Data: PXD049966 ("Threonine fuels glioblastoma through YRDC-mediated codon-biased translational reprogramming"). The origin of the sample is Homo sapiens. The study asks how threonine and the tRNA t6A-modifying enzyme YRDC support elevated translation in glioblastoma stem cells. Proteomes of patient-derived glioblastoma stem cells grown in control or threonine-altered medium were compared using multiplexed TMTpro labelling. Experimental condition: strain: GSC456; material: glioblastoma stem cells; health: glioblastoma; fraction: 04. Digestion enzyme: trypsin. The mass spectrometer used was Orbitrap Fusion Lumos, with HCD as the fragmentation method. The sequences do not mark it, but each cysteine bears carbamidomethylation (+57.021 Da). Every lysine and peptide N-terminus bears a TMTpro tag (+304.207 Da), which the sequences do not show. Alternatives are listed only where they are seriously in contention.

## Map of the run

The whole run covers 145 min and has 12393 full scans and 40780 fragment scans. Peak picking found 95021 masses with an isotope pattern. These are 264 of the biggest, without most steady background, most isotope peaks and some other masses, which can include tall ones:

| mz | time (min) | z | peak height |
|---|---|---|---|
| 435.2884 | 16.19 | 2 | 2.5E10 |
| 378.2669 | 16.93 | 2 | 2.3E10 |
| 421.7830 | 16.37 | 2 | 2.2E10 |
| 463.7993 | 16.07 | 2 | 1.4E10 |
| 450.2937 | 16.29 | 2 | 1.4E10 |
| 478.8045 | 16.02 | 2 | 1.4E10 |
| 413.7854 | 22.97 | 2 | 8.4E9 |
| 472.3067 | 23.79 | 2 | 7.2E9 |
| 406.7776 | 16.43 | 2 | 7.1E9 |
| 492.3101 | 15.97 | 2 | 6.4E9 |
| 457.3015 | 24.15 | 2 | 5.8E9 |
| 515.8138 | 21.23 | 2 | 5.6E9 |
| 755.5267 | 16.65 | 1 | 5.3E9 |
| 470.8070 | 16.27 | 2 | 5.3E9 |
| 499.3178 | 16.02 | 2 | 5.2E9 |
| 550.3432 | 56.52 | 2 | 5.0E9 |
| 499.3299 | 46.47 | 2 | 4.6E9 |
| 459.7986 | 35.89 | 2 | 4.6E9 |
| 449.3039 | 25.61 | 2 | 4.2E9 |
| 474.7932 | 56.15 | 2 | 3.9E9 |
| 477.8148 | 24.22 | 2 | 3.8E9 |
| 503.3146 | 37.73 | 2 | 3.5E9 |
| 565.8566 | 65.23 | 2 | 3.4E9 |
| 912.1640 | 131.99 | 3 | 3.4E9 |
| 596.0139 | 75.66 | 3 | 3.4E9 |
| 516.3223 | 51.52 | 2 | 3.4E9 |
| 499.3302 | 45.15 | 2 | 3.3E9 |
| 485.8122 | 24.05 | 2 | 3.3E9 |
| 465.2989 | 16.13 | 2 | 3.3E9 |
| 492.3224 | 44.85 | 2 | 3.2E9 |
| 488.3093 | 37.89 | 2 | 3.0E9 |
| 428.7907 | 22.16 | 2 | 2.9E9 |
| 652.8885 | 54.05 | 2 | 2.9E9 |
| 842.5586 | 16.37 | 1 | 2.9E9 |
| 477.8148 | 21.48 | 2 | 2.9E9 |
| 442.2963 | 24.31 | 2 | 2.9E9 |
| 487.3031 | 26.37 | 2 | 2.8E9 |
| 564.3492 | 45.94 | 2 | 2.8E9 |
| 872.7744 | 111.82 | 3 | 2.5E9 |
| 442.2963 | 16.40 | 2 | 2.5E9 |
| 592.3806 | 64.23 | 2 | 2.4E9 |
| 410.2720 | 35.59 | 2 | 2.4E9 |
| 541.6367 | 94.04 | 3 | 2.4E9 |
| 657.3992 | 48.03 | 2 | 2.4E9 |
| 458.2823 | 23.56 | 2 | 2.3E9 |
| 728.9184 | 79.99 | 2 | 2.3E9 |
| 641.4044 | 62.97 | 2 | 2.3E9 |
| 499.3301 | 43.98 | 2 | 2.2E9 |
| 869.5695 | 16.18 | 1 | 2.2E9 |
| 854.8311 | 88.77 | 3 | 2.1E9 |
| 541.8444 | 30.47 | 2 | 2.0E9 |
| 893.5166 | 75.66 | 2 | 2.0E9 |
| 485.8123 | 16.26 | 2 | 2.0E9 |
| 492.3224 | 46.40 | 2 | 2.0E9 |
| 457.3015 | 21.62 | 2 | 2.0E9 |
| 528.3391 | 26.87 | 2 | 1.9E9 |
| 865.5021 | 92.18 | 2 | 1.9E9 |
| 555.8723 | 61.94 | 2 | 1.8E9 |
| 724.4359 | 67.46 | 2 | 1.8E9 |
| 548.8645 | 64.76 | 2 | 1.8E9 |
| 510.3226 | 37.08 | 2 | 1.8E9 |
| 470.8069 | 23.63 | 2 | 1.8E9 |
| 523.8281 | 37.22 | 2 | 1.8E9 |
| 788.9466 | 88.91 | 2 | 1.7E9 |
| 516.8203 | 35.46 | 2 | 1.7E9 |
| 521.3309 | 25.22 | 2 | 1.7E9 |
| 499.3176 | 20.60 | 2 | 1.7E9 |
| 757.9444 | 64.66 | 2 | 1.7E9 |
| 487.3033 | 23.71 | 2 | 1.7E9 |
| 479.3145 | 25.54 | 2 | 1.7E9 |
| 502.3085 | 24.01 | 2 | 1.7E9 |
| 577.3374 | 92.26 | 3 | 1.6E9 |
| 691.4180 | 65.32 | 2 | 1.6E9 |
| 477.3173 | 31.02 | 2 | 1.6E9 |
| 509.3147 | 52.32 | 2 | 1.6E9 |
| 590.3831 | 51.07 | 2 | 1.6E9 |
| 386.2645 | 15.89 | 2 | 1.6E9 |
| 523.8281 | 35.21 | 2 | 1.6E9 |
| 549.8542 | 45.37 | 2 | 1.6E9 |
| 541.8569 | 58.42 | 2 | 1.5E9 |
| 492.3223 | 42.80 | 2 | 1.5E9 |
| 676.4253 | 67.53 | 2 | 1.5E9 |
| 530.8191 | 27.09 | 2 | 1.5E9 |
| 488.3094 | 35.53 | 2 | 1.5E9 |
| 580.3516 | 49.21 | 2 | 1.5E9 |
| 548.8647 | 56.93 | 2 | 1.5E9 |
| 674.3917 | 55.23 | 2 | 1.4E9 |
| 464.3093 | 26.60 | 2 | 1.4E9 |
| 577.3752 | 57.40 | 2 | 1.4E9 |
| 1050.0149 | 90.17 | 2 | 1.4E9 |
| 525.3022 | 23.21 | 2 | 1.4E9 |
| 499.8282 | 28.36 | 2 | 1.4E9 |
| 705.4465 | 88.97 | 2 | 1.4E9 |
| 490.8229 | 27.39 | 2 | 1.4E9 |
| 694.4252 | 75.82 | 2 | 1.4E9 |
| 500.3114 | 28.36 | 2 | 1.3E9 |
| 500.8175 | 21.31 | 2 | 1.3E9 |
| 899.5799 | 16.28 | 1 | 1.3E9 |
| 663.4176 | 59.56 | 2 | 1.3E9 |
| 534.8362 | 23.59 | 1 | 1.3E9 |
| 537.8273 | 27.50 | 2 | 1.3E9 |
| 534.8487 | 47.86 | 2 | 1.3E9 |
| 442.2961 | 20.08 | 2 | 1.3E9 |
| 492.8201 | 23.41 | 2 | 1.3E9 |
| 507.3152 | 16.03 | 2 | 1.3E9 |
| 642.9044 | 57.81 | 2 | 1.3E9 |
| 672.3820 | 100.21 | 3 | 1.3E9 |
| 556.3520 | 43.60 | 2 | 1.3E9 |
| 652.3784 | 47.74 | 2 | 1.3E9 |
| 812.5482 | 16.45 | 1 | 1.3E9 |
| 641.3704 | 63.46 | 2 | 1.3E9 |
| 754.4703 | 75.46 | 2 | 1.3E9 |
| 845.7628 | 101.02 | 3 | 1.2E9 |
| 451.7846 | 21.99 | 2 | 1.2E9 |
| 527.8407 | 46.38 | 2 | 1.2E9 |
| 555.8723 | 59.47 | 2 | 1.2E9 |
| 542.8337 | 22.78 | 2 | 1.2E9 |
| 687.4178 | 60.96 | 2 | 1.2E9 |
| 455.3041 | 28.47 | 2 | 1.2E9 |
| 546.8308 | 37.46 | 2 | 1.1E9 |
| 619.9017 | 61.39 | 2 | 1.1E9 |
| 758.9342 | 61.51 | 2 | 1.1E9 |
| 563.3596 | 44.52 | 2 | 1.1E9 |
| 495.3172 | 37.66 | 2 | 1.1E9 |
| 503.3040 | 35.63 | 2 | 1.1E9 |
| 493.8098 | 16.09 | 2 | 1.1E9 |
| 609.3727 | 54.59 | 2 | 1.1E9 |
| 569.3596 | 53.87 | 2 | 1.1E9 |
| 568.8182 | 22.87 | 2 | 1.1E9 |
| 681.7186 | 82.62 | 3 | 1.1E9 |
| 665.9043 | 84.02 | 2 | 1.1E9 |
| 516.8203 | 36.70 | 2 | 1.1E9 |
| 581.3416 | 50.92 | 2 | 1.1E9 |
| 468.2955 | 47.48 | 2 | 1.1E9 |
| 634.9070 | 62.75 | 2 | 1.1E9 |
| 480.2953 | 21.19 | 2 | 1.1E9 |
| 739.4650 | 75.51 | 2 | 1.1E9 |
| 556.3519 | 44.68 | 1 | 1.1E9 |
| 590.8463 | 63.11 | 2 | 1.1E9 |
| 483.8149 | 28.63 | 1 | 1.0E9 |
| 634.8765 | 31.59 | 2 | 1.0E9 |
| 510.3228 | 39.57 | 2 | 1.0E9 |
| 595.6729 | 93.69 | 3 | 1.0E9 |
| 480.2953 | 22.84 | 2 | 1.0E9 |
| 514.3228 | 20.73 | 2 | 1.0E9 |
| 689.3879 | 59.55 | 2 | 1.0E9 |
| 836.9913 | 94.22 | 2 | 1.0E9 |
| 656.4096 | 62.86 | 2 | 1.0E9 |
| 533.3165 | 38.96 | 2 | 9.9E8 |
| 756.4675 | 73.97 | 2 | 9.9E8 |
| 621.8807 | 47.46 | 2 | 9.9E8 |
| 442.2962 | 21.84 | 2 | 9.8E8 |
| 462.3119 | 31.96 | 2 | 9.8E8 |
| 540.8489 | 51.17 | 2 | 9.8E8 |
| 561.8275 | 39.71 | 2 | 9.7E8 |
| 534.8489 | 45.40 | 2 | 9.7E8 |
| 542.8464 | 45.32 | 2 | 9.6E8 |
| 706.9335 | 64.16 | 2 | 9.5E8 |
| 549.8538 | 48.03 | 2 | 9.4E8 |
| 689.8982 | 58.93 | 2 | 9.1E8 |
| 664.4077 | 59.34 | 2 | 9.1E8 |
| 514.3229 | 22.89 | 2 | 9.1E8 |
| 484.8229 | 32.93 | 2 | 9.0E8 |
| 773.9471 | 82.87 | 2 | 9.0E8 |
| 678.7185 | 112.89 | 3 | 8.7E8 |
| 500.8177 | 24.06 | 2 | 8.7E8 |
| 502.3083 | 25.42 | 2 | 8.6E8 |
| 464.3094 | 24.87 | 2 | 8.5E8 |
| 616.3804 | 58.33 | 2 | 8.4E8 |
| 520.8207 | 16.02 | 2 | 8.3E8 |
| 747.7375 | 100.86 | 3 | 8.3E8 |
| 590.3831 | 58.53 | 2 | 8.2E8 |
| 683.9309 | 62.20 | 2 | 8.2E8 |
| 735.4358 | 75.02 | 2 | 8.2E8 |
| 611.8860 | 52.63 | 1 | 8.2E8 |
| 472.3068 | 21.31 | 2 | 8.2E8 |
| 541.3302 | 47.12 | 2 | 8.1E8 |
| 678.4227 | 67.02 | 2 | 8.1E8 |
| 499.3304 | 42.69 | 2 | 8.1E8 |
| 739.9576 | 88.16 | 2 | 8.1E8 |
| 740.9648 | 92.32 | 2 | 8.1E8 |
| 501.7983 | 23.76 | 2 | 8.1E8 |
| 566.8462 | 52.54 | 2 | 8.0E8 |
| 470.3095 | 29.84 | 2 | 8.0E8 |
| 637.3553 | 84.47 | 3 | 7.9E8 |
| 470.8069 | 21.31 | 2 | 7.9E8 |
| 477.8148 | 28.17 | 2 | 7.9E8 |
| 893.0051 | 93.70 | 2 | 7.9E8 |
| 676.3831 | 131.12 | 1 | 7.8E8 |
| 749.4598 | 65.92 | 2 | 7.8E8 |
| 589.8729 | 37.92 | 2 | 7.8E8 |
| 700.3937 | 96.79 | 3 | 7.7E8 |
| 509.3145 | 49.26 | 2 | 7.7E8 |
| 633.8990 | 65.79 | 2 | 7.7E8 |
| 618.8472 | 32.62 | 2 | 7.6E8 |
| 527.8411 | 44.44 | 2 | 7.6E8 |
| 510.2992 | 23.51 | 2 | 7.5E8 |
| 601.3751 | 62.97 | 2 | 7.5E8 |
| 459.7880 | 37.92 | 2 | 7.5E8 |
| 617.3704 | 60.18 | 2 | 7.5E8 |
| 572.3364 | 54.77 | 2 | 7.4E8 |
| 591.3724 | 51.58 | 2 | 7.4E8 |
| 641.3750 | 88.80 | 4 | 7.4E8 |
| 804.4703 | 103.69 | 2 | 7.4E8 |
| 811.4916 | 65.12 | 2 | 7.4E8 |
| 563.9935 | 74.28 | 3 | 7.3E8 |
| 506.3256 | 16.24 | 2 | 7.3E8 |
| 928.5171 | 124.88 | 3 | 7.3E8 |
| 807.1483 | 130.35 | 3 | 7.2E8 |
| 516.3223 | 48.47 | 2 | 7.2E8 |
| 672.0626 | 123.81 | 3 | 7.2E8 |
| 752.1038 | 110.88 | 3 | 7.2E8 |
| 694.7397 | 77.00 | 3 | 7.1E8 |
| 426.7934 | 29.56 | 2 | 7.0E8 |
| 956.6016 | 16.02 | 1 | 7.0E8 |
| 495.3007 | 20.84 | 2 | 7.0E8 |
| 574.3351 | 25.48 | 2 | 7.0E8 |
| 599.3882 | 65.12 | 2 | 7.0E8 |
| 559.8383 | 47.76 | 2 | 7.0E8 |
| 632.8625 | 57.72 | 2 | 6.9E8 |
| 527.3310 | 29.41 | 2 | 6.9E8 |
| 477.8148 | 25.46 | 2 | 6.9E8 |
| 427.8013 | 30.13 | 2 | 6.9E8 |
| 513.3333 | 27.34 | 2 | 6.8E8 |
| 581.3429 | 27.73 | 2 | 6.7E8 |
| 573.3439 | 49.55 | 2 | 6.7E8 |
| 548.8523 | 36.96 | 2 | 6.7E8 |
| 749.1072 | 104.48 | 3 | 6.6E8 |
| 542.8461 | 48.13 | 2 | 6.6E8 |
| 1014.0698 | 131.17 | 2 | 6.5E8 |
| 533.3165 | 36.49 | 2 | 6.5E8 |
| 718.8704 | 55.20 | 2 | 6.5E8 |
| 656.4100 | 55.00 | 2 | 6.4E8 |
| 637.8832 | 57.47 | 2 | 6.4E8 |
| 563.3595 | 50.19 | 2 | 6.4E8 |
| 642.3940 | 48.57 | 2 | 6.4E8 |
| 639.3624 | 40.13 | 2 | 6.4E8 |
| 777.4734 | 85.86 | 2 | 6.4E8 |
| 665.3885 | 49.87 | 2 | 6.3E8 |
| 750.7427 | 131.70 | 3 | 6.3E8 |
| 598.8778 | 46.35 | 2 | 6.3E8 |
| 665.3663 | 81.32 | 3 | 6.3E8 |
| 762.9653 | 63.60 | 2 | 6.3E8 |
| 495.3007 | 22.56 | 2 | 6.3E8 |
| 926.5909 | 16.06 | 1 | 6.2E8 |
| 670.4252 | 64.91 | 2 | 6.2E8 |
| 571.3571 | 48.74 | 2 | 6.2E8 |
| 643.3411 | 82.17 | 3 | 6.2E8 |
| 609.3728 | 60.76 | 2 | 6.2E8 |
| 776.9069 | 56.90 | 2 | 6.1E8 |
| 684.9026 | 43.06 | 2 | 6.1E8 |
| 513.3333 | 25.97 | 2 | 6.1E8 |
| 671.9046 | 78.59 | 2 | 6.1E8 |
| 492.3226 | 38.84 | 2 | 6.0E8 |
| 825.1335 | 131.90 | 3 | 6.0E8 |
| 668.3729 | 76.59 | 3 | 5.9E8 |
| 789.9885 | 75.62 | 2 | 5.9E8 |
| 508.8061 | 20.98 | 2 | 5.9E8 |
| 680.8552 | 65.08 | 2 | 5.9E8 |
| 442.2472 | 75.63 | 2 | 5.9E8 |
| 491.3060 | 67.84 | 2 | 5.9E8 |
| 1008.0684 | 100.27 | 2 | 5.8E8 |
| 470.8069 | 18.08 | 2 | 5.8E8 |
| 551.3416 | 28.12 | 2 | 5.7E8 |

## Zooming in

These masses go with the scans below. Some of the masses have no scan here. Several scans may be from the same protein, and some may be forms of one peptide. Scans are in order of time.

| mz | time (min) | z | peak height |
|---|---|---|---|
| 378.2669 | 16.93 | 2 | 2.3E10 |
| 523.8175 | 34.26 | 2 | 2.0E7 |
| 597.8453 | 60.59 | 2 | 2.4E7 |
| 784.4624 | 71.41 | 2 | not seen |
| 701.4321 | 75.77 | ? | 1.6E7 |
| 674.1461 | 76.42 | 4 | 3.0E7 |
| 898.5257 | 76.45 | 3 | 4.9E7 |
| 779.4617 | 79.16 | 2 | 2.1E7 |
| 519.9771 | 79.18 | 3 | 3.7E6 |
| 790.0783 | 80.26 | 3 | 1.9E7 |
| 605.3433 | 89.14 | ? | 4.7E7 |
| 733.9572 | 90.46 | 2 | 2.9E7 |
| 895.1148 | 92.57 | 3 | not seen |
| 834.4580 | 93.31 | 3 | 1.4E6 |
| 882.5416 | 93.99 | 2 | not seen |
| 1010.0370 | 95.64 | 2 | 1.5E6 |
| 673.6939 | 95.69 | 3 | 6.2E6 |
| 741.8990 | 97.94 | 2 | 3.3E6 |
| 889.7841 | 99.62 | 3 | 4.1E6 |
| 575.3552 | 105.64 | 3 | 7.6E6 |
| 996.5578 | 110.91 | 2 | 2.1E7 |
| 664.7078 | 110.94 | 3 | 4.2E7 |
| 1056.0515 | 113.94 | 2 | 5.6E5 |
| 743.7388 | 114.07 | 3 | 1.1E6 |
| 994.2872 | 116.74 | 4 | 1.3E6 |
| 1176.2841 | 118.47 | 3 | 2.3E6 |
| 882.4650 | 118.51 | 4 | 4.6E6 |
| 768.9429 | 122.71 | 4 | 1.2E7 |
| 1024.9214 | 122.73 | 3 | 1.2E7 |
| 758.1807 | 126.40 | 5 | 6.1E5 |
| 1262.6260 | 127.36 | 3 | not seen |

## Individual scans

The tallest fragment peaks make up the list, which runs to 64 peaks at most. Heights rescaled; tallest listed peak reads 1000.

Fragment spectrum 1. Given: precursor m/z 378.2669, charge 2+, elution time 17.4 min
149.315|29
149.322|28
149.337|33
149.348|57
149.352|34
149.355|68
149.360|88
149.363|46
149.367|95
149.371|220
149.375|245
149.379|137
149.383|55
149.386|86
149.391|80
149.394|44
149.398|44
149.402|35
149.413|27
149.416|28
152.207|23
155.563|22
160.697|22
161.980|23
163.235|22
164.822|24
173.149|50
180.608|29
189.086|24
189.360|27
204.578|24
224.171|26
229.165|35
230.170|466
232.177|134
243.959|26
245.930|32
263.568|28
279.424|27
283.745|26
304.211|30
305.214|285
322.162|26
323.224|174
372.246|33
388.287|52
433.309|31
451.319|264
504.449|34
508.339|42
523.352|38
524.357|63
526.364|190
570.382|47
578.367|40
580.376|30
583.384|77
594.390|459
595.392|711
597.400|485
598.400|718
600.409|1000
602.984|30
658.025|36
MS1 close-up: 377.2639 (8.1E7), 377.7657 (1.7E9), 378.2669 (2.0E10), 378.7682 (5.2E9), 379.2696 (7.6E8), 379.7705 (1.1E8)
Annotation: none made
Best hit: not identified

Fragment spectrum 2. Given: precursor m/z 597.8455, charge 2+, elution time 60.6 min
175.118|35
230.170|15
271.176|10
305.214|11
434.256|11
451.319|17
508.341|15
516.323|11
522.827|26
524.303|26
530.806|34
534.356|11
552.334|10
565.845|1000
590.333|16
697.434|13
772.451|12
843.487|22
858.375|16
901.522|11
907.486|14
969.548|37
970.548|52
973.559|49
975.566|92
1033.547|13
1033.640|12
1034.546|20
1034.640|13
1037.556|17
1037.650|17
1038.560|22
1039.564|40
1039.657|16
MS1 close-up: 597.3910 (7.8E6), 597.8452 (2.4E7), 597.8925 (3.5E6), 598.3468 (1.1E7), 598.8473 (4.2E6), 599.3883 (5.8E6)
Annotation: 175.118 (y1) | 434.256 (b1) | 907.486 (b6) | 271.176 (y2-NH3) | 697.434 (y7-CH4SO) | 772.451 (b5-CH4SO) | 843.487 (b6-CH4SO) | 565.845 (p-CH4SO²⁺) | 305.214 (tag ion)
Best hit: EM[+15.9949]LAAALR
Probability correct: 0.90
Protein: Transcription elongation factor A protein 1 (TCEA1, P23193)

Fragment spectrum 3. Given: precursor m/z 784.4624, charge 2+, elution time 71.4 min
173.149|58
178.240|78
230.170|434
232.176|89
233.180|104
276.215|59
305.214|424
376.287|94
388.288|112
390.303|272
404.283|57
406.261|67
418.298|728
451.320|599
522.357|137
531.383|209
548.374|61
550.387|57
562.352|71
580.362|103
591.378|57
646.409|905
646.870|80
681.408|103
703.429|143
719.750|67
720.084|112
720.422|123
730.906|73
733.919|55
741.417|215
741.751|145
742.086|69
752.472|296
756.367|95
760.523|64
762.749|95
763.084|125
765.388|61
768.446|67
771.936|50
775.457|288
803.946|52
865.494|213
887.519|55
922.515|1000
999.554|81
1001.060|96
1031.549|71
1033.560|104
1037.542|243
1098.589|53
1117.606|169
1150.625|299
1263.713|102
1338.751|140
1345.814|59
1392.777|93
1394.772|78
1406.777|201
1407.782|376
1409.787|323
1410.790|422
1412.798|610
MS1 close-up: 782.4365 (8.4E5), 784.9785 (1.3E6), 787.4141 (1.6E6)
Annotation: 451.320 (y1) | 580.362 (y2) | 681.408 (y3) | 768.446 (y4) | 865.494 (y5) | 922.515 (y6) | 1037.542 (y7) | 1150.625 (y8) | 418.298 (b1) | 531.383 (b2) | 646.409 (b3) | 703.429 (b4) | 887.519 (b6) | 1117.606 (b8) | 562.352 (y2-H2O) | 390.303 (a1) | 775.457 (p-H2O²⁺) | 305.214 (tag ion)
Best hit: LLDGPSTEK
Probability correct: 0.99
Protein: Transcription elongation factor A protein 1 (TCEA1, P23193)

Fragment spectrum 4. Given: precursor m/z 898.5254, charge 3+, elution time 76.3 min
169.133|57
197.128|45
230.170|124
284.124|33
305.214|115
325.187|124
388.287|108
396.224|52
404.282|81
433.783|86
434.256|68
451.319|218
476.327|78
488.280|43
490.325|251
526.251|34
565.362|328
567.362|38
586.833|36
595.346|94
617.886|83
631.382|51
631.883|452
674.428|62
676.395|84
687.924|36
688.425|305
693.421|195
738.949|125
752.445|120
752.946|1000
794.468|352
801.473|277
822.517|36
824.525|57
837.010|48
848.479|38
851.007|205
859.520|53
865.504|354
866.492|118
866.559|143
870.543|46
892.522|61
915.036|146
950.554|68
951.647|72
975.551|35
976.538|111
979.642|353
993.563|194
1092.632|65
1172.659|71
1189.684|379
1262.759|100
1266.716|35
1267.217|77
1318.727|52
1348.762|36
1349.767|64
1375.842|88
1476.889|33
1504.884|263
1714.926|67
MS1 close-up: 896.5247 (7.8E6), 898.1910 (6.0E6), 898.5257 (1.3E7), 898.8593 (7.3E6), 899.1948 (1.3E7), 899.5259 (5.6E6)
Annotation: 451.319 (y1) | 565.362 (y2) | 693.421 (y3) | 794.468 (y4) | 865.504 (y5) | 993.563 (y6) | 1092.632 (y7) | 1189.684 (y8) | 595.346 (y8²⁺) | 1318.727 (y9) | 1714.926 (y13) | 434.256 (b1) | 866.559 (b2) | 433.783 (b2²⁺) | 979.642 (b3) | 490.325 (b3²⁺) | 567.362 (b5²⁺) | 1262.759 (b6) | 631.883 (b6²⁺) | 1375.842 (b7) | 688.425 (b7²⁺) | 1504.884 (b8) | 752.946 (b8²⁺) | 801.473 (b9²⁺) | 851.007 (b10²⁺) | 915.036 (b11²⁺) | 950.554 (b12²⁺) | 676.395 (y3-NH3) | 848.479 (y5-NH3) | 975.551 (y6-H2O) | 976.538 (y6-NH3) | 488.280 (y6-H2O²⁺) | 1172.659 (y8-NH3) | 586.833 (y8-NH3²⁺) | 951.647 (a3) | 1476.889 (a8) | 892.522 (p-H2O³⁺) | 169.133 (int PV-CO) | 197.128 (int PV) | 284.124 (int PGE) | 325.187 (int PVQ) | 396.224 (int PVQA) | 526.251 (int PGELE) | 305.214 (tag ion)
Best hit: EKLPGELEPVQATQNK
Probability correct: 0.99
Protein: Eukaryotic translation initiation factor 3 subunit G (EIF3G, O75821)

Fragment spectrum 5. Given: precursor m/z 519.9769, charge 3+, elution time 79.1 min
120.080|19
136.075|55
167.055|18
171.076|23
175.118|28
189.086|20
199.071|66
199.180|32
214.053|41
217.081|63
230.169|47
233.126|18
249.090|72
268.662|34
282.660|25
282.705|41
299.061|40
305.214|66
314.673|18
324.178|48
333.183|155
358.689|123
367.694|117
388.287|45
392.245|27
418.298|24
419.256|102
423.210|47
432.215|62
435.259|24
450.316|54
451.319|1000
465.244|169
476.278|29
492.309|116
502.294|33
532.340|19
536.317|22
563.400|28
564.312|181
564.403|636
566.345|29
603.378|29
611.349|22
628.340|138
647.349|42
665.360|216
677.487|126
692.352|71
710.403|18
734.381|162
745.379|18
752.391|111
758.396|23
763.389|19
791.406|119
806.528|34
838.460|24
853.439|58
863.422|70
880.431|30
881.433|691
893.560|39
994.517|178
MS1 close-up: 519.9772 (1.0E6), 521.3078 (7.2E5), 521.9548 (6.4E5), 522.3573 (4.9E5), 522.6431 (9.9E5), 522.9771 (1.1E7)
Annotation: 451.319 (y1) | 564.403 (y2) | 282.705 (y2²⁺) | 677.487 (y3) | 806.528 (y4) | 893.560 (y5) | 465.244 (b1) | 564.312 (b2) | 665.360 (b3) | 752.391 (b4) | 881.433 (b5) | 994.517 (b6) | 647.349 (b3-H2O) | 734.381 (b4-H2O) | 863.422 (b5-H2O) | 536.317 (a2) | 853.439 (a5) | 171.076 (int TS-H2O) | 189.086 (int TS) | 199.071 (int SE-H2O) | 217.081 (int SE) | 305.214 (tag ion)
Best hit: CVTSELLK
Probability correct: 0.99
Protein: Eukaryotic translation initiation factor 3 subunit G (EIF3G, O75821)

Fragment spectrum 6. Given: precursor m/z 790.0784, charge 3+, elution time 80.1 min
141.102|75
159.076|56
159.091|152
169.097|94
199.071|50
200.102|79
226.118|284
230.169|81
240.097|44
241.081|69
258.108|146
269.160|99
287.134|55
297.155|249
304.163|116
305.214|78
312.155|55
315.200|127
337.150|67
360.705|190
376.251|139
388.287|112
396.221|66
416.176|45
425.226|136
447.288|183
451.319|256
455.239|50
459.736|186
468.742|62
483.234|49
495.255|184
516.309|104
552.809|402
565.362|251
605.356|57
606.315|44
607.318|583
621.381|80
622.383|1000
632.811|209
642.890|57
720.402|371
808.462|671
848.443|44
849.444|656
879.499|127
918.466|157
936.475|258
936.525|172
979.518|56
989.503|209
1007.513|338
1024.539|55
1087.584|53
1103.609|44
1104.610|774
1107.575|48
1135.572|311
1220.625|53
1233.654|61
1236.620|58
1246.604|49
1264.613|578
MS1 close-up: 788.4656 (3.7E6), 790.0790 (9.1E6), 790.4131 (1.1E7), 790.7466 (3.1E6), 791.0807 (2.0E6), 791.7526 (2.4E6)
Annotation: 451.319 (y1) | 565.362 (y2) | 622.383 (y3) | 808.462 (y4) | 879.499 (y5) | 936.525 (y6) | 1104.610 (y8) | 552.809 (y8²⁺) | 1233.654 (y9) | 376.251 (b1) | 447.288 (b2) | 607.318 (b3) | 720.402 (b4) | 849.444 (b5) | 936.475 (b6) | 1007.513 (b7) | 1135.572 (b8) | 1264.613 (b9) | 605.356 (y3-NH3) | 396.221 (y4-NH3²⁺) | 1087.584 (y8-NH3) | 918.466 (b6-H2O) | 989.503 (b7-H2O) | 1246.604 (b9-H2O) | 979.518 (a7) | 1107.575 (a8) | 1236.620 (a9) | 141.102 (int PA-CO) | 159.076 (int SA) | 169.097 (int PA) | 200.102 (int AQ) | 226.118 (int PAG) | 240.097 (int QE-H2O) | 258.108 (int QE) | 287.134 (int SAQ) | 297.155 (int PAGA) | 416.176 (int ESAQ) | 483.234 (int PAGAW) | 159.091 (imm W) | 305.214 (tag ion)
Best hit: AACLESAQEPAGAWGNK
Probability correct: 0.99
Protein: Vigilin (HDLBP, Q00341)

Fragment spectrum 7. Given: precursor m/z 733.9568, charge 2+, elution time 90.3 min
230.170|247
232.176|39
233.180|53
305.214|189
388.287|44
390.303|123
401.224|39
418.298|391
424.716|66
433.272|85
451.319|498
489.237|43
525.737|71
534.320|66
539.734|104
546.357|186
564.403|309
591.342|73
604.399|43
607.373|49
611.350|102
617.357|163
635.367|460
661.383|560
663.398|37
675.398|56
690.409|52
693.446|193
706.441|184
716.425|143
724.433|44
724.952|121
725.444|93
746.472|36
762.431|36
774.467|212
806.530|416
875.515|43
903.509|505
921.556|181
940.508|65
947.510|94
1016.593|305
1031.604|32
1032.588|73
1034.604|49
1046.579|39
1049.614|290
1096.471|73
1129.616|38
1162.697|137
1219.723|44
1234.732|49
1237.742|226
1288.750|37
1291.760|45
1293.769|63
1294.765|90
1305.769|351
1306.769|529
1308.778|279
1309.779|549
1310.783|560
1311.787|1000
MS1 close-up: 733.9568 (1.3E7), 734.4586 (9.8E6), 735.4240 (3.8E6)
Annotation: 451.319 (y1) | 564.403 (y2) | 693.446 (y3) | 806.530 (y4) | 921.556 (y5) | 1049.614 (y6) | 418.298 (b1) | 546.357 (b2) | 661.383 (b3) | 774.467 (b4) | 903.509 (b5) | 1016.593 (b6) | 1031.604 (y6-H2O) | 1032.588 (y6-NH3) | 390.303 (a1) | 746.472 (a4) | 875.515 (a5) | 724.952 (p-H2O²⁺) | 725.444 (p-NH3²⁺) | 305.214 (tag ion)
Best hit: LQDLELK
Probability correct: 0.95
Protein: Vigilin (HDLBP, Q00341) (or a close relative)

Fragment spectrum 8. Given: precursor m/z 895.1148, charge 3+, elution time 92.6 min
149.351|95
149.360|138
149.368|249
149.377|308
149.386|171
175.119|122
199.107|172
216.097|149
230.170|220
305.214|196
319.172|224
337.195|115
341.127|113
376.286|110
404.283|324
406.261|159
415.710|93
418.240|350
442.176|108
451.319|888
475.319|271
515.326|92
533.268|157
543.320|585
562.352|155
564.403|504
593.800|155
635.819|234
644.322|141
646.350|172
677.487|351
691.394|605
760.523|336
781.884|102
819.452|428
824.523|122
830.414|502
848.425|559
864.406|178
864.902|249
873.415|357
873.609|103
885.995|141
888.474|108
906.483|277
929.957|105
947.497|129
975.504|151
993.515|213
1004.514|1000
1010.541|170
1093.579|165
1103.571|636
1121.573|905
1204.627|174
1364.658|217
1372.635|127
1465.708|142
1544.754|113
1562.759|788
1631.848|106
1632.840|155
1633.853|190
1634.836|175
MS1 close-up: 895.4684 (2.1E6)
Annotation: 175.119 (y1) | 319.172 (y3) | 418.240 (y4) | 533.268 (y5) | 646.350 (y6) | 848.425 (y7) | 947.497 (y8) | 1004.514 (y9) | 1204.627 (y11) | 1364.658 (y12) | 1465.708 (y13) | 1562.759 (y14) | 781.884 (y14²⁺) | 404.283 (b1) | 475.319 (b2) | 562.352 (b3) | 691.394 (b4) | 819.452 (b5) | 906.483 (b6) | 993.515 (b7) | 1121.573 (b8) | 830.414 (y7-H2O) | 415.710 (y7-H2O²⁺) | 1544.754 (y14-H2O) | 888.474 (b6-H2O) | 975.504 (b7-H2O) | 376.286 (a1) | 1093.579 (a8) | 199.107 (int PT) | 216.097 (int QS) | 305.214 (tag ion)
Best hit: VASEQSSQPTCTVGVW[+15.9949]IDVGSR
Probability correct: 0.90
Protein: Cytochrome b-c1 complex subunit 1, mitochondrial (UQCRC1, P31930)

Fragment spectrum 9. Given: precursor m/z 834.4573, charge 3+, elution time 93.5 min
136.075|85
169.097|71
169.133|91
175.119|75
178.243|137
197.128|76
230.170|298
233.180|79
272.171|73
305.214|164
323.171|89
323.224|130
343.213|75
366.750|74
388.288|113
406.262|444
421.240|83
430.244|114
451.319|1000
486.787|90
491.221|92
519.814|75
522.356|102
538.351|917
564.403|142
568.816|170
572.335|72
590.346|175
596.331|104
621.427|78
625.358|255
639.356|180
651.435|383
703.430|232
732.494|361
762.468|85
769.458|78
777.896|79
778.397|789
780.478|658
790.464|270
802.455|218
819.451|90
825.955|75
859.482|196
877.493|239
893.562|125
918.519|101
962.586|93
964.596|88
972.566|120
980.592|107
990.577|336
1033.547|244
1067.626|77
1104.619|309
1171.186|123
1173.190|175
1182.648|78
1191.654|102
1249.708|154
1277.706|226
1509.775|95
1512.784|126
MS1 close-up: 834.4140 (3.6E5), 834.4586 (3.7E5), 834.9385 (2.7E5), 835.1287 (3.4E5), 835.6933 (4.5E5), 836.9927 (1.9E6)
Annotation: 451.319 (y1) | 538.351 (y2) | 651.435 (y3) | 780.478 (y4) | 893.562 (y5) | 980.592 (y6) | 1067.626 (y7) | 1182.648 (y8) | 406.262 (b1) | 590.346 (b3) | 703.430 (b4) | 790.464 (b5) | 877.493 (b6) | 990.577 (b7) | 1104.619 (b8) | 1191.654 (b9) | 762.468 (y4-H2O) | 962.586 (y6-H2O) | 572.335 (b3-H2O) | 859.482 (b6-H2O) | 972.566 (b7-H2O) | 305.214 (tag ion)
Best hit: TPSLSSLNSQDSSIEISK
Probability correct: 0.99
Protein: Kinase D-interacting substrate of 220 kDa (KIDINS220, Q9ULH0)

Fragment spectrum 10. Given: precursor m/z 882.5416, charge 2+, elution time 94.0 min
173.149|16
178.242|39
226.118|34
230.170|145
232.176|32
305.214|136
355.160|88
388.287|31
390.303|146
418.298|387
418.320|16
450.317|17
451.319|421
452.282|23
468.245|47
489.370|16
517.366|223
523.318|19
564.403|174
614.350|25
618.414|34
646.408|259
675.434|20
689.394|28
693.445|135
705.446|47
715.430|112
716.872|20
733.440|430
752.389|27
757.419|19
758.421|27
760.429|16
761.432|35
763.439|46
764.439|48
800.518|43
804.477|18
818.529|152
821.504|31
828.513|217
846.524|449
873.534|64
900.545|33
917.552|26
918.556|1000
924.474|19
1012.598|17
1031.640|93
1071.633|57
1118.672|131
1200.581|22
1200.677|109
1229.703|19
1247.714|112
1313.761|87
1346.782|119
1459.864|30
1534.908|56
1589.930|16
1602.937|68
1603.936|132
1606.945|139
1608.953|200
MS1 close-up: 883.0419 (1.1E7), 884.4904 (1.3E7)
Annotation: 451.319 (y1) | 564.403 (y2) | 693.445 (y3) | 821.504 (y4) | 918.556 (y5) | 1031.640 (y6) | 1118.672 (y7) | 1247.714 (y8) | 1346.782 (y9) | 418.298 (b1) | 517.366 (b2) | 646.408 (b3) | 733.440 (b4) | 846.524 (b5) | 1071.633 (b7) | 1200.677 (b8) | 1313.761 (b9) | 675.434 (y3-H2O) | 804.477 (y4-NH3) | 900.545 (y5-H2O) | 1229.703 (y8-H2O) | 715.430 (b4-H2O) | 828.513 (b5-H2O) | 390.303 (a1) | 489.370 (a2) | 618.414 (a3) | 705.446 (a4) | 818.529 (a5) | 873.534 (p-H2O²⁺) | 226.118 (int PQ) | 355.160 (int PQE) | 468.245 (int LPQE) | 305.214 (tag ion)
Best hit: LVESLPQEIK
Probability correct: 0.99
Protein: Large ribosomal subunit protein bL12m (MRPL12, P52815)

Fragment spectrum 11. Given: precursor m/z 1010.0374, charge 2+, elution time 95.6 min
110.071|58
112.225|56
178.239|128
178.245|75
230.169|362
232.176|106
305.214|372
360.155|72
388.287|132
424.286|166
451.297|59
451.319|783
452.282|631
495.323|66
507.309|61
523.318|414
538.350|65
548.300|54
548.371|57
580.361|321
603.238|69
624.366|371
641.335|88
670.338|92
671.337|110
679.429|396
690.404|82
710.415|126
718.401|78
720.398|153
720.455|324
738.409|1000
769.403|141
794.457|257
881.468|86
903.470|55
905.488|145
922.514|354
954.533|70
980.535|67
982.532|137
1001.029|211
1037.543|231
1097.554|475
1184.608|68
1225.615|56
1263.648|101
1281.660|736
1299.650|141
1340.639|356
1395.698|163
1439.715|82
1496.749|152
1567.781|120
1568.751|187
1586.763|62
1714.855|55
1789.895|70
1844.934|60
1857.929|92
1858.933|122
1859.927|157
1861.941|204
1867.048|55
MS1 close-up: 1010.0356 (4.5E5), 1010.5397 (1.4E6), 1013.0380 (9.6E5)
Annotation: 451.319 (y1) | 580.361 (y2) | 679.429 (y3) | 794.457 (y4) | 922.514 (y5) | 1037.543 (y6) | 1184.608 (y7) | 1281.660 (y8) | 641.335 (y8²⁺) | 1395.698 (y9) | 1496.749 (y10) | 1567.781 (y11) | 452.282 (b1) | 523.318 (b2) | 624.366 (b3) | 738.409 (b4) | 982.532 (b6) | 1097.554 (b7) | 1225.615 (b8) | 1340.639 (b9) | 1439.715 (b10) | 1568.751 (b11) | 905.488 (y5-NH3) | 1263.648 (y8-H2O) | 720.398 (b4-H2O) | 424.286 (a1) | 495.323 (a2) | 710.415 (a4) | 954.533 (a6) | 1001.029 (p-H2O²⁺) | 360.155 (int PFD) | 603.238 (int PFDQD) | 305.214 (tag ion)
Best hit: FATNPFDQDVEK
Probability correct: 0.99
Protein: Signal transducing adapter molecule 1 (STAM, Q92783)

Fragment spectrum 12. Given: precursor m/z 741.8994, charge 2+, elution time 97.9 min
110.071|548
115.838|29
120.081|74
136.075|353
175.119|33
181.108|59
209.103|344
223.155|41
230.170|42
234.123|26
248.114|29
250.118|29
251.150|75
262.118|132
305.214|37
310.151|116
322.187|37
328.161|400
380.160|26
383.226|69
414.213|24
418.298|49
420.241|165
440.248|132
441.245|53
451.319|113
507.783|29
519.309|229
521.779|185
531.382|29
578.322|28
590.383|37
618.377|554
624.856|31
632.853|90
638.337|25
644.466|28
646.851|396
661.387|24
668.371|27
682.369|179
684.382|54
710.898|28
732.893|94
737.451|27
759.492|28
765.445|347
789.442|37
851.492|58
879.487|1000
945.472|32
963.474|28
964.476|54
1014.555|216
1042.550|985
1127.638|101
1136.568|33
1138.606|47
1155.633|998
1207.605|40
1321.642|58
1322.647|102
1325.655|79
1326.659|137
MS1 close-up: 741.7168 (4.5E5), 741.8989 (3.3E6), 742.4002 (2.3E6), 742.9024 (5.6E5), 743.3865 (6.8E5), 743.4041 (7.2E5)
Annotation: 328.161 (y3) | 441.245 (y4) | 420.241 (b1) | 519.309 (b2) | 618.377 (b3) | 765.445 (b4) | 879.487 (b5) | 1042.550 (b6) | 1155.633 (b7) | 646.851 (b8²⁺) | 682.369 (b9²⁺) | 310.151 (y3-H2O) | 1138.606 (b7-NH3) | 638.337 (b8-NH3²⁺) | 590.383 (a3) | 737.451 (a4) | 851.492 (a5) | 1014.555 (a6) | 1127.638 (a7) | 732.893 (p-H2O²⁺) | 181.108 (int HA-CO) | 209.103 (int HA) | 223.155 (int LH-CO) | 234.123 (int FN-CO) | 251.150 (int LH) | 262.118 (int FN) | 322.187 (int LHA) | 414.213 (int YLH) | 110.071 (imm H) | 120.081 (imm F) | 136.075 (imm Y) | 305.214 (tag ion)
Best hit: DVVFNYLHAT
Probability correct: 0.99
Protein: Cytochrome b-c1 complex subunit 1, mitochondrial (UQCRC1, P31930)

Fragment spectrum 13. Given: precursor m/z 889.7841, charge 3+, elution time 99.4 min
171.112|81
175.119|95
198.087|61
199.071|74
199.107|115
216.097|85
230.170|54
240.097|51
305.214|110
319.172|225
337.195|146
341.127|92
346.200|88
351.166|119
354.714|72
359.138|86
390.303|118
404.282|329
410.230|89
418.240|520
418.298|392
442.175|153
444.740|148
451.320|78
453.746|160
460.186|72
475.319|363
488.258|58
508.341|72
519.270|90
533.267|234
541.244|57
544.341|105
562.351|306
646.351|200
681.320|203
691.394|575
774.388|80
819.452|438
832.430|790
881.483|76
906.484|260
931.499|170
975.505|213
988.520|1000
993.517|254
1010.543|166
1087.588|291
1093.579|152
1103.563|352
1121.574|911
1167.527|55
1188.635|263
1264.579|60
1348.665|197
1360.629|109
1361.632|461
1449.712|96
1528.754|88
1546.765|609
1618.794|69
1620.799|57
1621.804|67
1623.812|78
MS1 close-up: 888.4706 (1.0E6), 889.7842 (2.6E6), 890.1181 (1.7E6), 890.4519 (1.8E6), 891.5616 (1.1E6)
Compared with scan 8, the neutral mass is about 15.99 Da lighter. Recurring here: scan 8's b6, b7, b8, y1, y3, y4, y5 and y6. Shifted by that mass: that scan's y7 to 832.430, y8 to 931.499, y9 to 988.520, y11 to 1188.635, y12 to 1348.665.
Annotation: 175.119 (y1) | 319.172 (y3) | 418.240 (y4) | 533.267 (y5) | 646.351 (y6) | 832.430 (y7) | 931.499 (y8) | 988.520 (y9) | 1087.588 (y10) | 1188.635 (y11) | 1348.665 (y12) | 1449.712 (y13) | 1546.765 (y14) | 404.282 (b1) | 475.319 (b2) | 562.351 (b3) | 691.394 (b4) | 819.452 (b5) | 906.484 (b6) | 993.517 (b7) | 1121.574 (b8) | 1528.754 (y14-H2O) | 544.341 (b3-H2O) | 975.505 (b7-H2O) | 1103.563 (b8-H2O) | 1093.579 (a8) | 171.112 (int PT-CO) | 198.087 (int QS-H2O) | 199.107 (int PT) | 216.097 (int QS) | 341.127 (int PTC-H2O) | 359.138 (int PTC) | 460.186 (int PTCT) | 305.214 (tag ion)
Best hit: VASEQSSQPTCTVGVWIDVGSR
Probability correct: 0.99
Protein: Cytochrome b-c1 complex subunit 1, mitochondrial (UQCRC1, P31930)

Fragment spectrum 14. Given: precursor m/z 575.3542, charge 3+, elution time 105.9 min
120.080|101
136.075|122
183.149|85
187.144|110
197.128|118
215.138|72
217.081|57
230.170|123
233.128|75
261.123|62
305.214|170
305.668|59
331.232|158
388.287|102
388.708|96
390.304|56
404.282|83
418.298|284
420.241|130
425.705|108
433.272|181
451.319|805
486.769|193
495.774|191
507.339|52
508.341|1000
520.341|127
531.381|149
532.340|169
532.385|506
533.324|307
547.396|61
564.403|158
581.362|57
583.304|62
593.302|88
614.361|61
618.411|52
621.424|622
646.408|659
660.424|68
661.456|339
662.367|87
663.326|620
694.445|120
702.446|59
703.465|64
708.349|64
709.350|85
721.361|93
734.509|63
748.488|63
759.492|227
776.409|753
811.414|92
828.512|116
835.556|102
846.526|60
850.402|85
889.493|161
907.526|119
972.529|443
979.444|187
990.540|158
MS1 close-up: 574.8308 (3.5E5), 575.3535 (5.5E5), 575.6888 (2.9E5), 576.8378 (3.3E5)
Annotation: 451.319 (y1) | 508.341 (y2) | 621.424 (y3) | 734.509 (y4) | 835.556 (y5) | 420.241 (b1) | 663.326 (b3) | 776.409 (b4) | 889.493 (b5) | 990.540 (b6) | 972.529 (b6-H2O) | 187.144 (int IT-CO) | 197.128 (int IT-H2O) | 215.138 (int IT) | 305.214 (tag ion)
Best hit: DQDLITIIGK
Probability correct: 0.99
Protein: Vigilin (HDLBP, Q00341)

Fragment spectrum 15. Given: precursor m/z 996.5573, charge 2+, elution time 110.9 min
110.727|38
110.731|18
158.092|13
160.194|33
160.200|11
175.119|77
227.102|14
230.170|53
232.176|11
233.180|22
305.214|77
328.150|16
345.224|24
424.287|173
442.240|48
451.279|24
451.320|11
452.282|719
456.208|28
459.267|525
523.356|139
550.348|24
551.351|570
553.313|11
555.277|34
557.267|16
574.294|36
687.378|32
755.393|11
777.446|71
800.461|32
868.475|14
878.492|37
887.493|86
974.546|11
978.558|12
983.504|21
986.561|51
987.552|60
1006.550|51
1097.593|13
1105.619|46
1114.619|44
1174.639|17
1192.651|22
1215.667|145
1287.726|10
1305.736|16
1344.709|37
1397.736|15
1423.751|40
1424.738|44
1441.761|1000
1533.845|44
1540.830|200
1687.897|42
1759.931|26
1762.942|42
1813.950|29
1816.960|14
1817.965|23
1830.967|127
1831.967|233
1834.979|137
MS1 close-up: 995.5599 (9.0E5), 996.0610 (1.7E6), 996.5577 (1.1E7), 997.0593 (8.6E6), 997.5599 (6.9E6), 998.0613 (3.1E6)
Annotation: 175.119 (y1) | 345.224 (y3) | 459.267 (y4) | 574.294 (y5) | 687.378 (y6) | 800.461 (y7) | 887.493 (y8) | 986.561 (y9) | 1114.619 (y10) | 1215.667 (y11) | 1344.709 (y12) | 1441.761 (y13) | 1540.830 (y14) | 452.282 (b1) | 551.351 (b2) | 777.446 (b4) | 878.492 (b5) | 1006.550 (b6) | 1105.619 (b7) | 1192.651 (b8) | 1305.736 (b9) | 1533.845 (b11) | 158.092 (y1-NH3) | 442.240 (y4-NH3) | 557.267 (y5-NH3) | 1097.593 (y10-NH3) | 1423.751 (y13-H2O) | 1424.738 (y13-NH3) | 1174.639 (b8-H2O) | 1287.726 (b9-H2O) | 1687.897 (b13-NH3) | 424.287 (a1) | 523.356 (a2) | 978.558 (a6) | 987.552 (p-H2O²⁺) | 227.102 (int PE) | 328.150 (int PET) | 456.208 (int PETQ) | 555.277 (int PETQV) | 305.214 (tag ion)
Best hit: FVPETQVSLLDNGLR
Probability correct: 0.99
Protein: Cytochrome b-c1 complex subunit 1, mitochondrial (UQCRC1, P31930)

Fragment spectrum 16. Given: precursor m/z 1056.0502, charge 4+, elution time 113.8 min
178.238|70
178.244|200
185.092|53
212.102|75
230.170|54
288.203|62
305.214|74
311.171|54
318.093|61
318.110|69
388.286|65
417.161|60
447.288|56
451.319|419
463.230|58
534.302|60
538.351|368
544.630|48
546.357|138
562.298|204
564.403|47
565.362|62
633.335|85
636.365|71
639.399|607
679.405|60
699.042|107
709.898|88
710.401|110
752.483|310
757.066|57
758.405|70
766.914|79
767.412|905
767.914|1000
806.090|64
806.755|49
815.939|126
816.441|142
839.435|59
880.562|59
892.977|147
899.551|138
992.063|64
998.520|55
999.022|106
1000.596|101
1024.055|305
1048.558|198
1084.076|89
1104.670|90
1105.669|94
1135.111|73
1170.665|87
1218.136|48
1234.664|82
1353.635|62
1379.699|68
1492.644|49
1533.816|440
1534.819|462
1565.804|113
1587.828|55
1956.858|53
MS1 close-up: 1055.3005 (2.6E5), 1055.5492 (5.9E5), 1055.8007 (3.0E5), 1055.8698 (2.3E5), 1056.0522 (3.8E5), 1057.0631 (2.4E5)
Annotation: 451.319 (y1) | 538.351 (y2) | 639.399 (y3) | 752.483 (y4) | 899.551 (y5) | 1000.596 (y6) | 1234.664 (y8) | 636.365 (b6²⁺) | 709.898 (b7²⁺) | 1533.816 (b8) | 767.412 (b8²⁺) | 815.939 (b9²⁺) | 892.977 (b11²⁺) | 998.520 (b13²⁺) | 1170.665 (y8-CH4SO) | 758.405 (b8-H2O²⁺) | 212.102 (int PN) | 311.171 (int PNV) | 318.093 (int SDD) | 417.161 (int VSDD) | 463.230 (int PPGPN) | 562.298 (int PPGPNV) | 305.214 (tag ion) | 710.401 (b7²⁺+i) | 767.914 (b8²⁺+i) | 816.441 (b9²⁺+i) | 999.022 (b13²⁺+i) | 1534.819 (b8+i)
Best hit: KFGNSEFDPPGPNVATTTVSDDVSM[+15.9949]TFITSK isolated at M+3
Probability correct: 0.60
Next best: KFGNSEFDPPGPN[+0.9840]VATTTVSDDVSM[+15.9949]TFITSK isolated at M+2 (prob. 0.30)
Deamidation and a 13C precursor both add about 1 Da.
Protein: Eukaryotic translation initiation factor 3 subunit G (EIF3G, O75821)

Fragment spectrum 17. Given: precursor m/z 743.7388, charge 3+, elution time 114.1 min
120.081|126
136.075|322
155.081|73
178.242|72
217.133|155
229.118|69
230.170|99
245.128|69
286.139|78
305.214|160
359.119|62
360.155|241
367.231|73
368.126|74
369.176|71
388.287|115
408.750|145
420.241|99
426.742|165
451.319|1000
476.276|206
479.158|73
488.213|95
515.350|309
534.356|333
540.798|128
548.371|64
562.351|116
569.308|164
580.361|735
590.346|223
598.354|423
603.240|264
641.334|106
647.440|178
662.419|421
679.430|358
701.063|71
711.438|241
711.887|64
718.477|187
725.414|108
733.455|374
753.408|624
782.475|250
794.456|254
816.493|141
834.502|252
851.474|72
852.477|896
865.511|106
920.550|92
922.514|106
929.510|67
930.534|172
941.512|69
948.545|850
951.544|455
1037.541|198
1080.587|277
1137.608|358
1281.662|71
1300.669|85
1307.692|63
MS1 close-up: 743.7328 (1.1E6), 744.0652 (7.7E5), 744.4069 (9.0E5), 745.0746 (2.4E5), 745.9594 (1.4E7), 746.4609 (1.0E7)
Against scan 11, the neutral mass is about 210.13 Da heavier. The peaks in common include scan 11's y1, y2, y3, y4, y5, y6, y8 and y8²⁺. Shifted by that mass: that scan's b1 to 662.419 (b3 here), b2 to 733.455 (b4 here), b3 to 834.502 (b5 here), b4 to 948.545 (b6 here), b7 to 1307.692 (b9 here).
Annotation: 451.319 (y1) | 580.361 (y2) | 679.430 (y3) | 794.456 (y4) | 922.514 (y5) | 1037.541 (y6) | 1281.662 (y8) | 641.334 (y8²⁺) | 515.350 (b2) | 662.419 (b3) | 733.455 (b4) | 834.502 (b5) | 948.545 (b6) | 1307.692 (b9) | 562.351 (y2-H2O) | 816.493 (b5-H2O) | 930.534 (b6-H2O) | 920.550 (a6) | 217.133 (int PF-CO) | 229.118 (int VE) | 245.128 (int PF) | 359.119 (int DQD) | 360.155 (int PFD) | 488.213 (int PFDQ) | 603.240 (int PFDQD) | 120.081 (imm F) | 305.214 (tag ion)
Best hit: PLFATNPFDQDVEK
Probability correct: 0.99
Protein: Signal transducing adapter molecule 1 (STAM, Q92783)

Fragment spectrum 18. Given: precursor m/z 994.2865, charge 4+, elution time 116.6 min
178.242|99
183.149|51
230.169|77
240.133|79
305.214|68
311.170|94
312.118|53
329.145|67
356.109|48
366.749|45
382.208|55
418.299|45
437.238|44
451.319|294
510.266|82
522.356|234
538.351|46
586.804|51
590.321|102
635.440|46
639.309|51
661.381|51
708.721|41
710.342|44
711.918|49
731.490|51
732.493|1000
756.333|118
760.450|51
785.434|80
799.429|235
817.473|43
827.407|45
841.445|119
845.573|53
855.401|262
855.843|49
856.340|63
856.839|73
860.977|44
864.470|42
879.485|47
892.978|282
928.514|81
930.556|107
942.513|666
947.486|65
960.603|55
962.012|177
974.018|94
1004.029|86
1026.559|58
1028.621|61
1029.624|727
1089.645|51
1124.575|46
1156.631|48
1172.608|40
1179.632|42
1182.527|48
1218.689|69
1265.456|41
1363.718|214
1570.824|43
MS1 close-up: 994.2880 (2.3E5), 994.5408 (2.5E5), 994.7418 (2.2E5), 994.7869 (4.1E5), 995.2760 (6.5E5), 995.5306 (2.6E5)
Annotation: 451.319 (y1) | 522.356 (y2) | 635.440 (y3) | 732.493 (y4) | 366.749 (y4²⁺) | 845.573 (y5) | 960.603 (y6) | 1089.645 (y7) | 1218.689 (y8) | 418.299 (b1) | 661.381 (b3) | 760.450 (b4) | 817.473 (b5) | 930.556 (b6) | 1029.624 (b7) | 240.133 (int PAA) | 311.170 (int PAAA) | 329.145 (int AQE) | 382.208 (int PAAAA) | 510.266 (int PAAAAQ) | 305.214 (tag ion)
Best hit: IQDVGLVPM[+15.9949]GGVM[+15.9949]SGAVPAAAAQEAVEEDIPIAK
Probability correct: 0.90
Protein: Large ribosomal subunit protein bL12m (MRPL12, P52815)

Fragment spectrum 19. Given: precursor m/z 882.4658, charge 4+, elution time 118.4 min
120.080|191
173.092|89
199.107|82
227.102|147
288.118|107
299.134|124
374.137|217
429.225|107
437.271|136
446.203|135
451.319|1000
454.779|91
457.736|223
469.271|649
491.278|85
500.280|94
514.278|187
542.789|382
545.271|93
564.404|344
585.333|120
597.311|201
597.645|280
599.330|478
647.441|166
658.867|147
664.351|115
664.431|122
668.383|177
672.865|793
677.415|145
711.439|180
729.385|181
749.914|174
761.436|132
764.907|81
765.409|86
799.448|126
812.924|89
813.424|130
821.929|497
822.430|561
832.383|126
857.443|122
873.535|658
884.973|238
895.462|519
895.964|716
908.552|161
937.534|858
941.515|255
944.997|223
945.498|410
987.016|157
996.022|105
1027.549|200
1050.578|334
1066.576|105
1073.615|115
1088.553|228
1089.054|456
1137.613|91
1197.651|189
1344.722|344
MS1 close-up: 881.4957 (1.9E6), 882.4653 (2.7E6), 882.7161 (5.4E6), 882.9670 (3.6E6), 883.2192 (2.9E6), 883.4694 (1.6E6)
Annotation: 451.319 (y1) | 564.404 (y2) | 711.439 (y3) | 937.534 (y5) | 469.271 (y5²⁺) | 1066.576 (y6) | 1137.613 (y7) | 491.278 (b2) | 729.385 (b4) | 857.443 (b5) | 429.225 (b5²⁺) | 457.736 (b6²⁺) | 1027.549 (b7) | 514.278 (b7²⁺) | 542.789 (b8²⁺) | 1197.651 (b9) | 599.330 (b9²⁺) | 1344.722 (b10) | 672.865 (b10²⁺) | 764.907 (b12²⁺) | 821.929 (b13²⁺) | 895.462 (b14²⁺) | 944.997 (b15²⁺) | 1088.553 (b18²⁺) | 647.441 (y3-CH4SO) | 873.535 (y5-CH4SO) | 437.271 (y5-CH4SO²⁺) | 1073.615 (y7-CH4SO) | 664.351 (b10-NH3²⁺) | 812.924 (b13-H2O²⁺) | 987.016 (b16-NH3²⁺) | 173.092 (int TA) | 199.107 (int EP-CO) | 227.102 (int EP) | 288.118 (int TAD) | 299.134 (int PSN) | 374.137 (int PEM[+15.9949]) | 446.203 (int FPSN) | 545.271 (int PSNFV) | 120.080 (imm F) | 765.409 (b12²⁺+i) | 813.424 (b13-H2O²⁺+i) | 822.430 (b13²⁺+i) | 895.964 (b14²⁺+i) | 945.498 (b15²⁺+i) | 1089.054 (b18²⁺+i)
Best hit: GETHQGIGLFPSNFVTADLTAEPEM[+15.9949]IK
Probability correct: 0.99
Protein: Signal transducing adapter molecule 1 (STAM, Q92783)

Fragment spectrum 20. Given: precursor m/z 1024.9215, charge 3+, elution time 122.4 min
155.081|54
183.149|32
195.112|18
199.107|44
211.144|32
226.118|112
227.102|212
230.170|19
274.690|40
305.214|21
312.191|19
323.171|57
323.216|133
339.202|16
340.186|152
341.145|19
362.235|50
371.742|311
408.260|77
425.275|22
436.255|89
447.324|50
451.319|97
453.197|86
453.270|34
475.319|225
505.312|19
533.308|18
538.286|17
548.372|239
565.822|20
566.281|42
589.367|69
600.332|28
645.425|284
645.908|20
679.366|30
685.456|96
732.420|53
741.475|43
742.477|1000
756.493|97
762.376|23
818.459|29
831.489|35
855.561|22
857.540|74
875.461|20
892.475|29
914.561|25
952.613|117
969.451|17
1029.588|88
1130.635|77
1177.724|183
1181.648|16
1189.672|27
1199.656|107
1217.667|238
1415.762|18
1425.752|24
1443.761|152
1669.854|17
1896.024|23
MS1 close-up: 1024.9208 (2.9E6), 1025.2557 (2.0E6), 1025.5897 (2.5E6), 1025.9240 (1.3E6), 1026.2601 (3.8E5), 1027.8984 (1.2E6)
Annotation: 451.319 (y1) | 548.372 (y2) | 274.690 (y2²⁺) | 645.425 (y3) | 323.216 (y3²⁺) | 742.477 (y4) | 371.742 (y4²⁺) | 855.561 (y5) | 952.613 (y6) | 1177.724 (y9) | 589.367 (y9²⁺) | 645.908 (y10²⁺) | 362.235 (b1) | 475.319 (b2) | 685.456 (b4) | 756.493 (b5) | 857.540 (b6) | 914.561 (b7) | 1029.588 (b8) | 1130.635 (b9) | 1217.667 (b10) | 1443.761 (b12) | 1669.854 (b14) | 1896.024 (b16) | 1199.656 (b10-H2O) | 1425.752 (b12-H2O) | 447.324 (a2) | 1189.672 (a10) | 1415.762 (a12) | 155.081 (int PG) | 183.149 (int IP-CO) | 195.112 (int PP) | 199.107 (int PE-CO) | 211.144 (int IP) | 226.118 (int PGA) | 227.102 (int PE) | 323.171 (int PGAP) | 339.202 (int LPGA) | 340.186 (int PEL) | 436.255 (int PGAPL) | 453.197 (int PEPE) | 453.270 (int PELL) | 533.308 (int PGAPLP) | 566.281 (int PEPEL) | 679.366 (int PEPELL) | 305.214 (tag ion)
Best hit: GIPLATGDTSPEPELLPGAPLPPPK
Probability correct: 0.99
Protein: Eukaryotic translation initiation factor 3 subunit G (EIF3G, O75821)

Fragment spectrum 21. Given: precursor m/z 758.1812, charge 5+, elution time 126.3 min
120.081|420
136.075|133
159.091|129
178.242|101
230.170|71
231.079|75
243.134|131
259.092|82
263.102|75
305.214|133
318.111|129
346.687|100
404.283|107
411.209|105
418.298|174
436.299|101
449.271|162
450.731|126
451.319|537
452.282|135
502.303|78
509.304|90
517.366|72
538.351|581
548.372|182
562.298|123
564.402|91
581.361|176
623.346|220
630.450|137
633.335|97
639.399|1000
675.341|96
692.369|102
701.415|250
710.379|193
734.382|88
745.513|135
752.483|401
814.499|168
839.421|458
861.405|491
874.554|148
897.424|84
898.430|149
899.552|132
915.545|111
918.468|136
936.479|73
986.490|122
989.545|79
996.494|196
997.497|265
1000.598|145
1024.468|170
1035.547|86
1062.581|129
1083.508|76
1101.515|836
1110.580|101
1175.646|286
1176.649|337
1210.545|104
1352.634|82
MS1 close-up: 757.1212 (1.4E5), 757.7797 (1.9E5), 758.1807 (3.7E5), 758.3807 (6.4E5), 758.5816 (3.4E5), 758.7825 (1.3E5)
Annotation: 451.319 (y1) | 538.351 (y2) | 639.399 (y3) | 752.483 (y4) | 899.552 (y5) | 1000.598 (y6) | 452.282 (b1) | 509.304 (b2) | 623.346 (b3) | 710.379 (b4) | 839.421 (b5) | 986.490 (b6) | 1101.515 (b7) | 1352.634 (b10) | 692.369 (b4-H2O) | 1083.508 (b7-H2O) | 263.102 (int FD) | 562.298 (int PPGPNV) | 120.081 (imm F) | 305.214 (tag ion)
Best hit: FGNSEFDPPGPNVATTTVSDDVSM[+15.9949]TFITSK isolated at M+1
Probability correct: 0.85
Next best: anything else (prob. 0.15)
Protein: Eukaryotic translation initiation factor 3 subunit G (EIF3G, O75821)

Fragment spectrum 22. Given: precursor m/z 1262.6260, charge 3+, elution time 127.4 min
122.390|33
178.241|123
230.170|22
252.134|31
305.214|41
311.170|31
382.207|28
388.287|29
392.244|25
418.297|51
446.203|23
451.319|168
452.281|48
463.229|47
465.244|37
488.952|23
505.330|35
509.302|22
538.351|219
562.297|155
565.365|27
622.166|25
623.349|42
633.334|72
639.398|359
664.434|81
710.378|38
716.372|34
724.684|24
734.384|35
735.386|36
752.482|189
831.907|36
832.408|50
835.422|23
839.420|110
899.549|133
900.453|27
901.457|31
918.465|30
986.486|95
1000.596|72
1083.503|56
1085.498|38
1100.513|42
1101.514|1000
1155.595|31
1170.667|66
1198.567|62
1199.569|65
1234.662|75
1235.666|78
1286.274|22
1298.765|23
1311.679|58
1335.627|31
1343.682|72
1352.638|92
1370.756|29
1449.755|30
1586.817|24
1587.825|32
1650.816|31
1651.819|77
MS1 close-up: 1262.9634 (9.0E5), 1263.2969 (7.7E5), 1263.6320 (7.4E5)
Annotation: 451.319 (y1) | 538.351 (y2) | 639.398 (y3) | 752.482 (y4) | 899.549 (y5) | 1000.596 (y6) | 1234.662 (y8) | 1650.816 (y12) | 452.281 (b1) | 509.302 (b2) | 623.349 (b3) | 710.378 (b4) | 839.420 (b5) | 986.486 (b6) | 1101.514 (b7) | 1198.567 (b8) | 1352.638 (b10) | 1170.667 (y8-CH4SO) | 716.372 (y10-NH3²⁺) | 1586.817 (y12-CH4SO) | 1083.503 (b7-H2O) | 252.134 (int PPG) | 311.170 (int PNV) | 382.207 (int PNVA) | 463.229 (int PPGPN) | 465.244 (int PGPNV) | 562.297 (int PPGPNV) | 305.214 (tag ion) | 1199.569 (b8+i) | 1235.666 (y8+i) | 1587.825 (y12-CH4SO+i)
Best hit: FGNSEFDPPGPNVATTTVSDDVSM[+15.9949]TFITSK
Probability correct: 0.99
Protein: Eukaryotic translation initiation factor 3 subunit G (EIF3G, O75821)

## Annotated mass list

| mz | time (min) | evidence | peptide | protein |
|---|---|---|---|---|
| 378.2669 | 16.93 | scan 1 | not assigned | - |
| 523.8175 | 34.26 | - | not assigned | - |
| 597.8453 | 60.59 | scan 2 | EM[+15.9949]LAAALR | TCEA1 |
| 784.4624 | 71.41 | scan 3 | LLDGPSTEK | TCEA1 |
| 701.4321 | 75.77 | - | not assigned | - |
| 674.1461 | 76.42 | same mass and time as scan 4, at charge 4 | EKLPGELEPVQATQNK | EIF3G |
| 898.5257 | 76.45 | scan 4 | EKLPGELEPVQATQNK | EIF3G |
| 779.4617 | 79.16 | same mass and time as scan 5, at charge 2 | CVTSELLK | EIF3G |
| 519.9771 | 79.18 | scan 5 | CVTSELLK | EIF3G |
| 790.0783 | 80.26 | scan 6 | AACLESAQEPAGAWGNK | HDLBP |
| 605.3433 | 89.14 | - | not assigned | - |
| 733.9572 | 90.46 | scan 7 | LQDLELK | HDLBP (or a close relative) |
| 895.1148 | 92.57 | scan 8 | VASEQSSQPTCTVGVW[+15.9949]IDVGSR | UQCRC1 |
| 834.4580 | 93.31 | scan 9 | TPSLSSLNSQDSSIEISK | KIDINS220 |
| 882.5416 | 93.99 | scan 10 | LVESLPQEIK | MRPL12 |
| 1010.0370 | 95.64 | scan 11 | FATNPFDQDVEK | STAM |
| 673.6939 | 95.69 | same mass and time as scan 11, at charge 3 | FATNPFDQDVEK | STAM |
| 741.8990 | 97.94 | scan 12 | DVVFNYLHAT | UQCRC1 |
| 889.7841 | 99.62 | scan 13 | VASEQSSQPTCTVGVWIDVGSR | UQCRC1 |
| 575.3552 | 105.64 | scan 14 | DQDLITIIGK | HDLBP |
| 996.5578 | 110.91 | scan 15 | FVPETQVSLLDNGLR | UQCRC1 |
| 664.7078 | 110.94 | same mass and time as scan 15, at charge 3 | FVPETQVSLLDNGLR | UQCRC1 |
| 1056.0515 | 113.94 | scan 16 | KFGNSEFDPPGPNVATTTVSDDVSM[+15.9949]TFITSK isolated at M+3 (uncertain) | EIF3G |
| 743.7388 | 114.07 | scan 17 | PLFATNPFDQDVEK | STAM |
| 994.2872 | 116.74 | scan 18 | IQDVGLVPM[+15.9949]GGVM[+15.9949]SGAVPAAAAQEAVEEDIPIAK | MRPL12 |
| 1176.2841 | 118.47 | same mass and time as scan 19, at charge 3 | GETHQGIGLFPSNFVTADLTAEPEM[+15.9949]IK | STAM |
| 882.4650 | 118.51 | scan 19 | GETHQGIGLFPSNFVTADLTAEPEM[+15.9949]IK | STAM |
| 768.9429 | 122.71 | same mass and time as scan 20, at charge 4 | GIPLATGDTSPEPELLPGAPLPPPK | EIF3G |
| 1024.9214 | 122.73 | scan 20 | GIPLATGDTSPEPELLPGAPLPPPK | EIF3G |
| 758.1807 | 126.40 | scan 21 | FGNSEFDPPGPNVATTTVSDDVSM[+15.9949]TFITSK isolated at M+1 | EIF3G |
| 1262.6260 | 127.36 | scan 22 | FGNSEFDPPGPNVATTTVSDDVSM[+15.9949]TFITSK | EIF3G |

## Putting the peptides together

- Scans 2 and 3: 2 peptides of Transcription elongation factor A protein 1 (TCEA1, P23193). These scans cover residues 76-84 and 146-153 of its 301 residues.
- Scans 4, 5, 16, 20, 21 and 22: 5 peptides of Eukaryotic translation initiation factor 3 subunit G (EIF3G, O75821). These scans cover residues 25-57, 104-134 and 194-209 of its 320 residues.
- Scans 6, 7 and 14: 3 peptides of Vigilin (HDLBP, Q00341). These scans cover residues 51-67, 173-179 and 770-779 of its 1268 residues. 1 of the peptides could also come from a close relative.
- Scans 8, 12, 13 and 15: 3 peptides of Cytochrome b-c1 complex subunit 1, mitochondrial (UQCRC1, P31930). These scans cover residues 44-80 and 181-190 of its 480 residues.
- Scans 10 and 18: 2 peptides of Large ribosomal subunit protein bL12m (MRPL12, P52815). These scans cover residues 92-125 and 164-173 of its 198 residues.
- Scans 11, 17 and 19: 3 peptides of Signal transducing adapter molecule 1 (STAM, Q92783). These scans cover residues 2-15 and 250-276 of its 540 residues.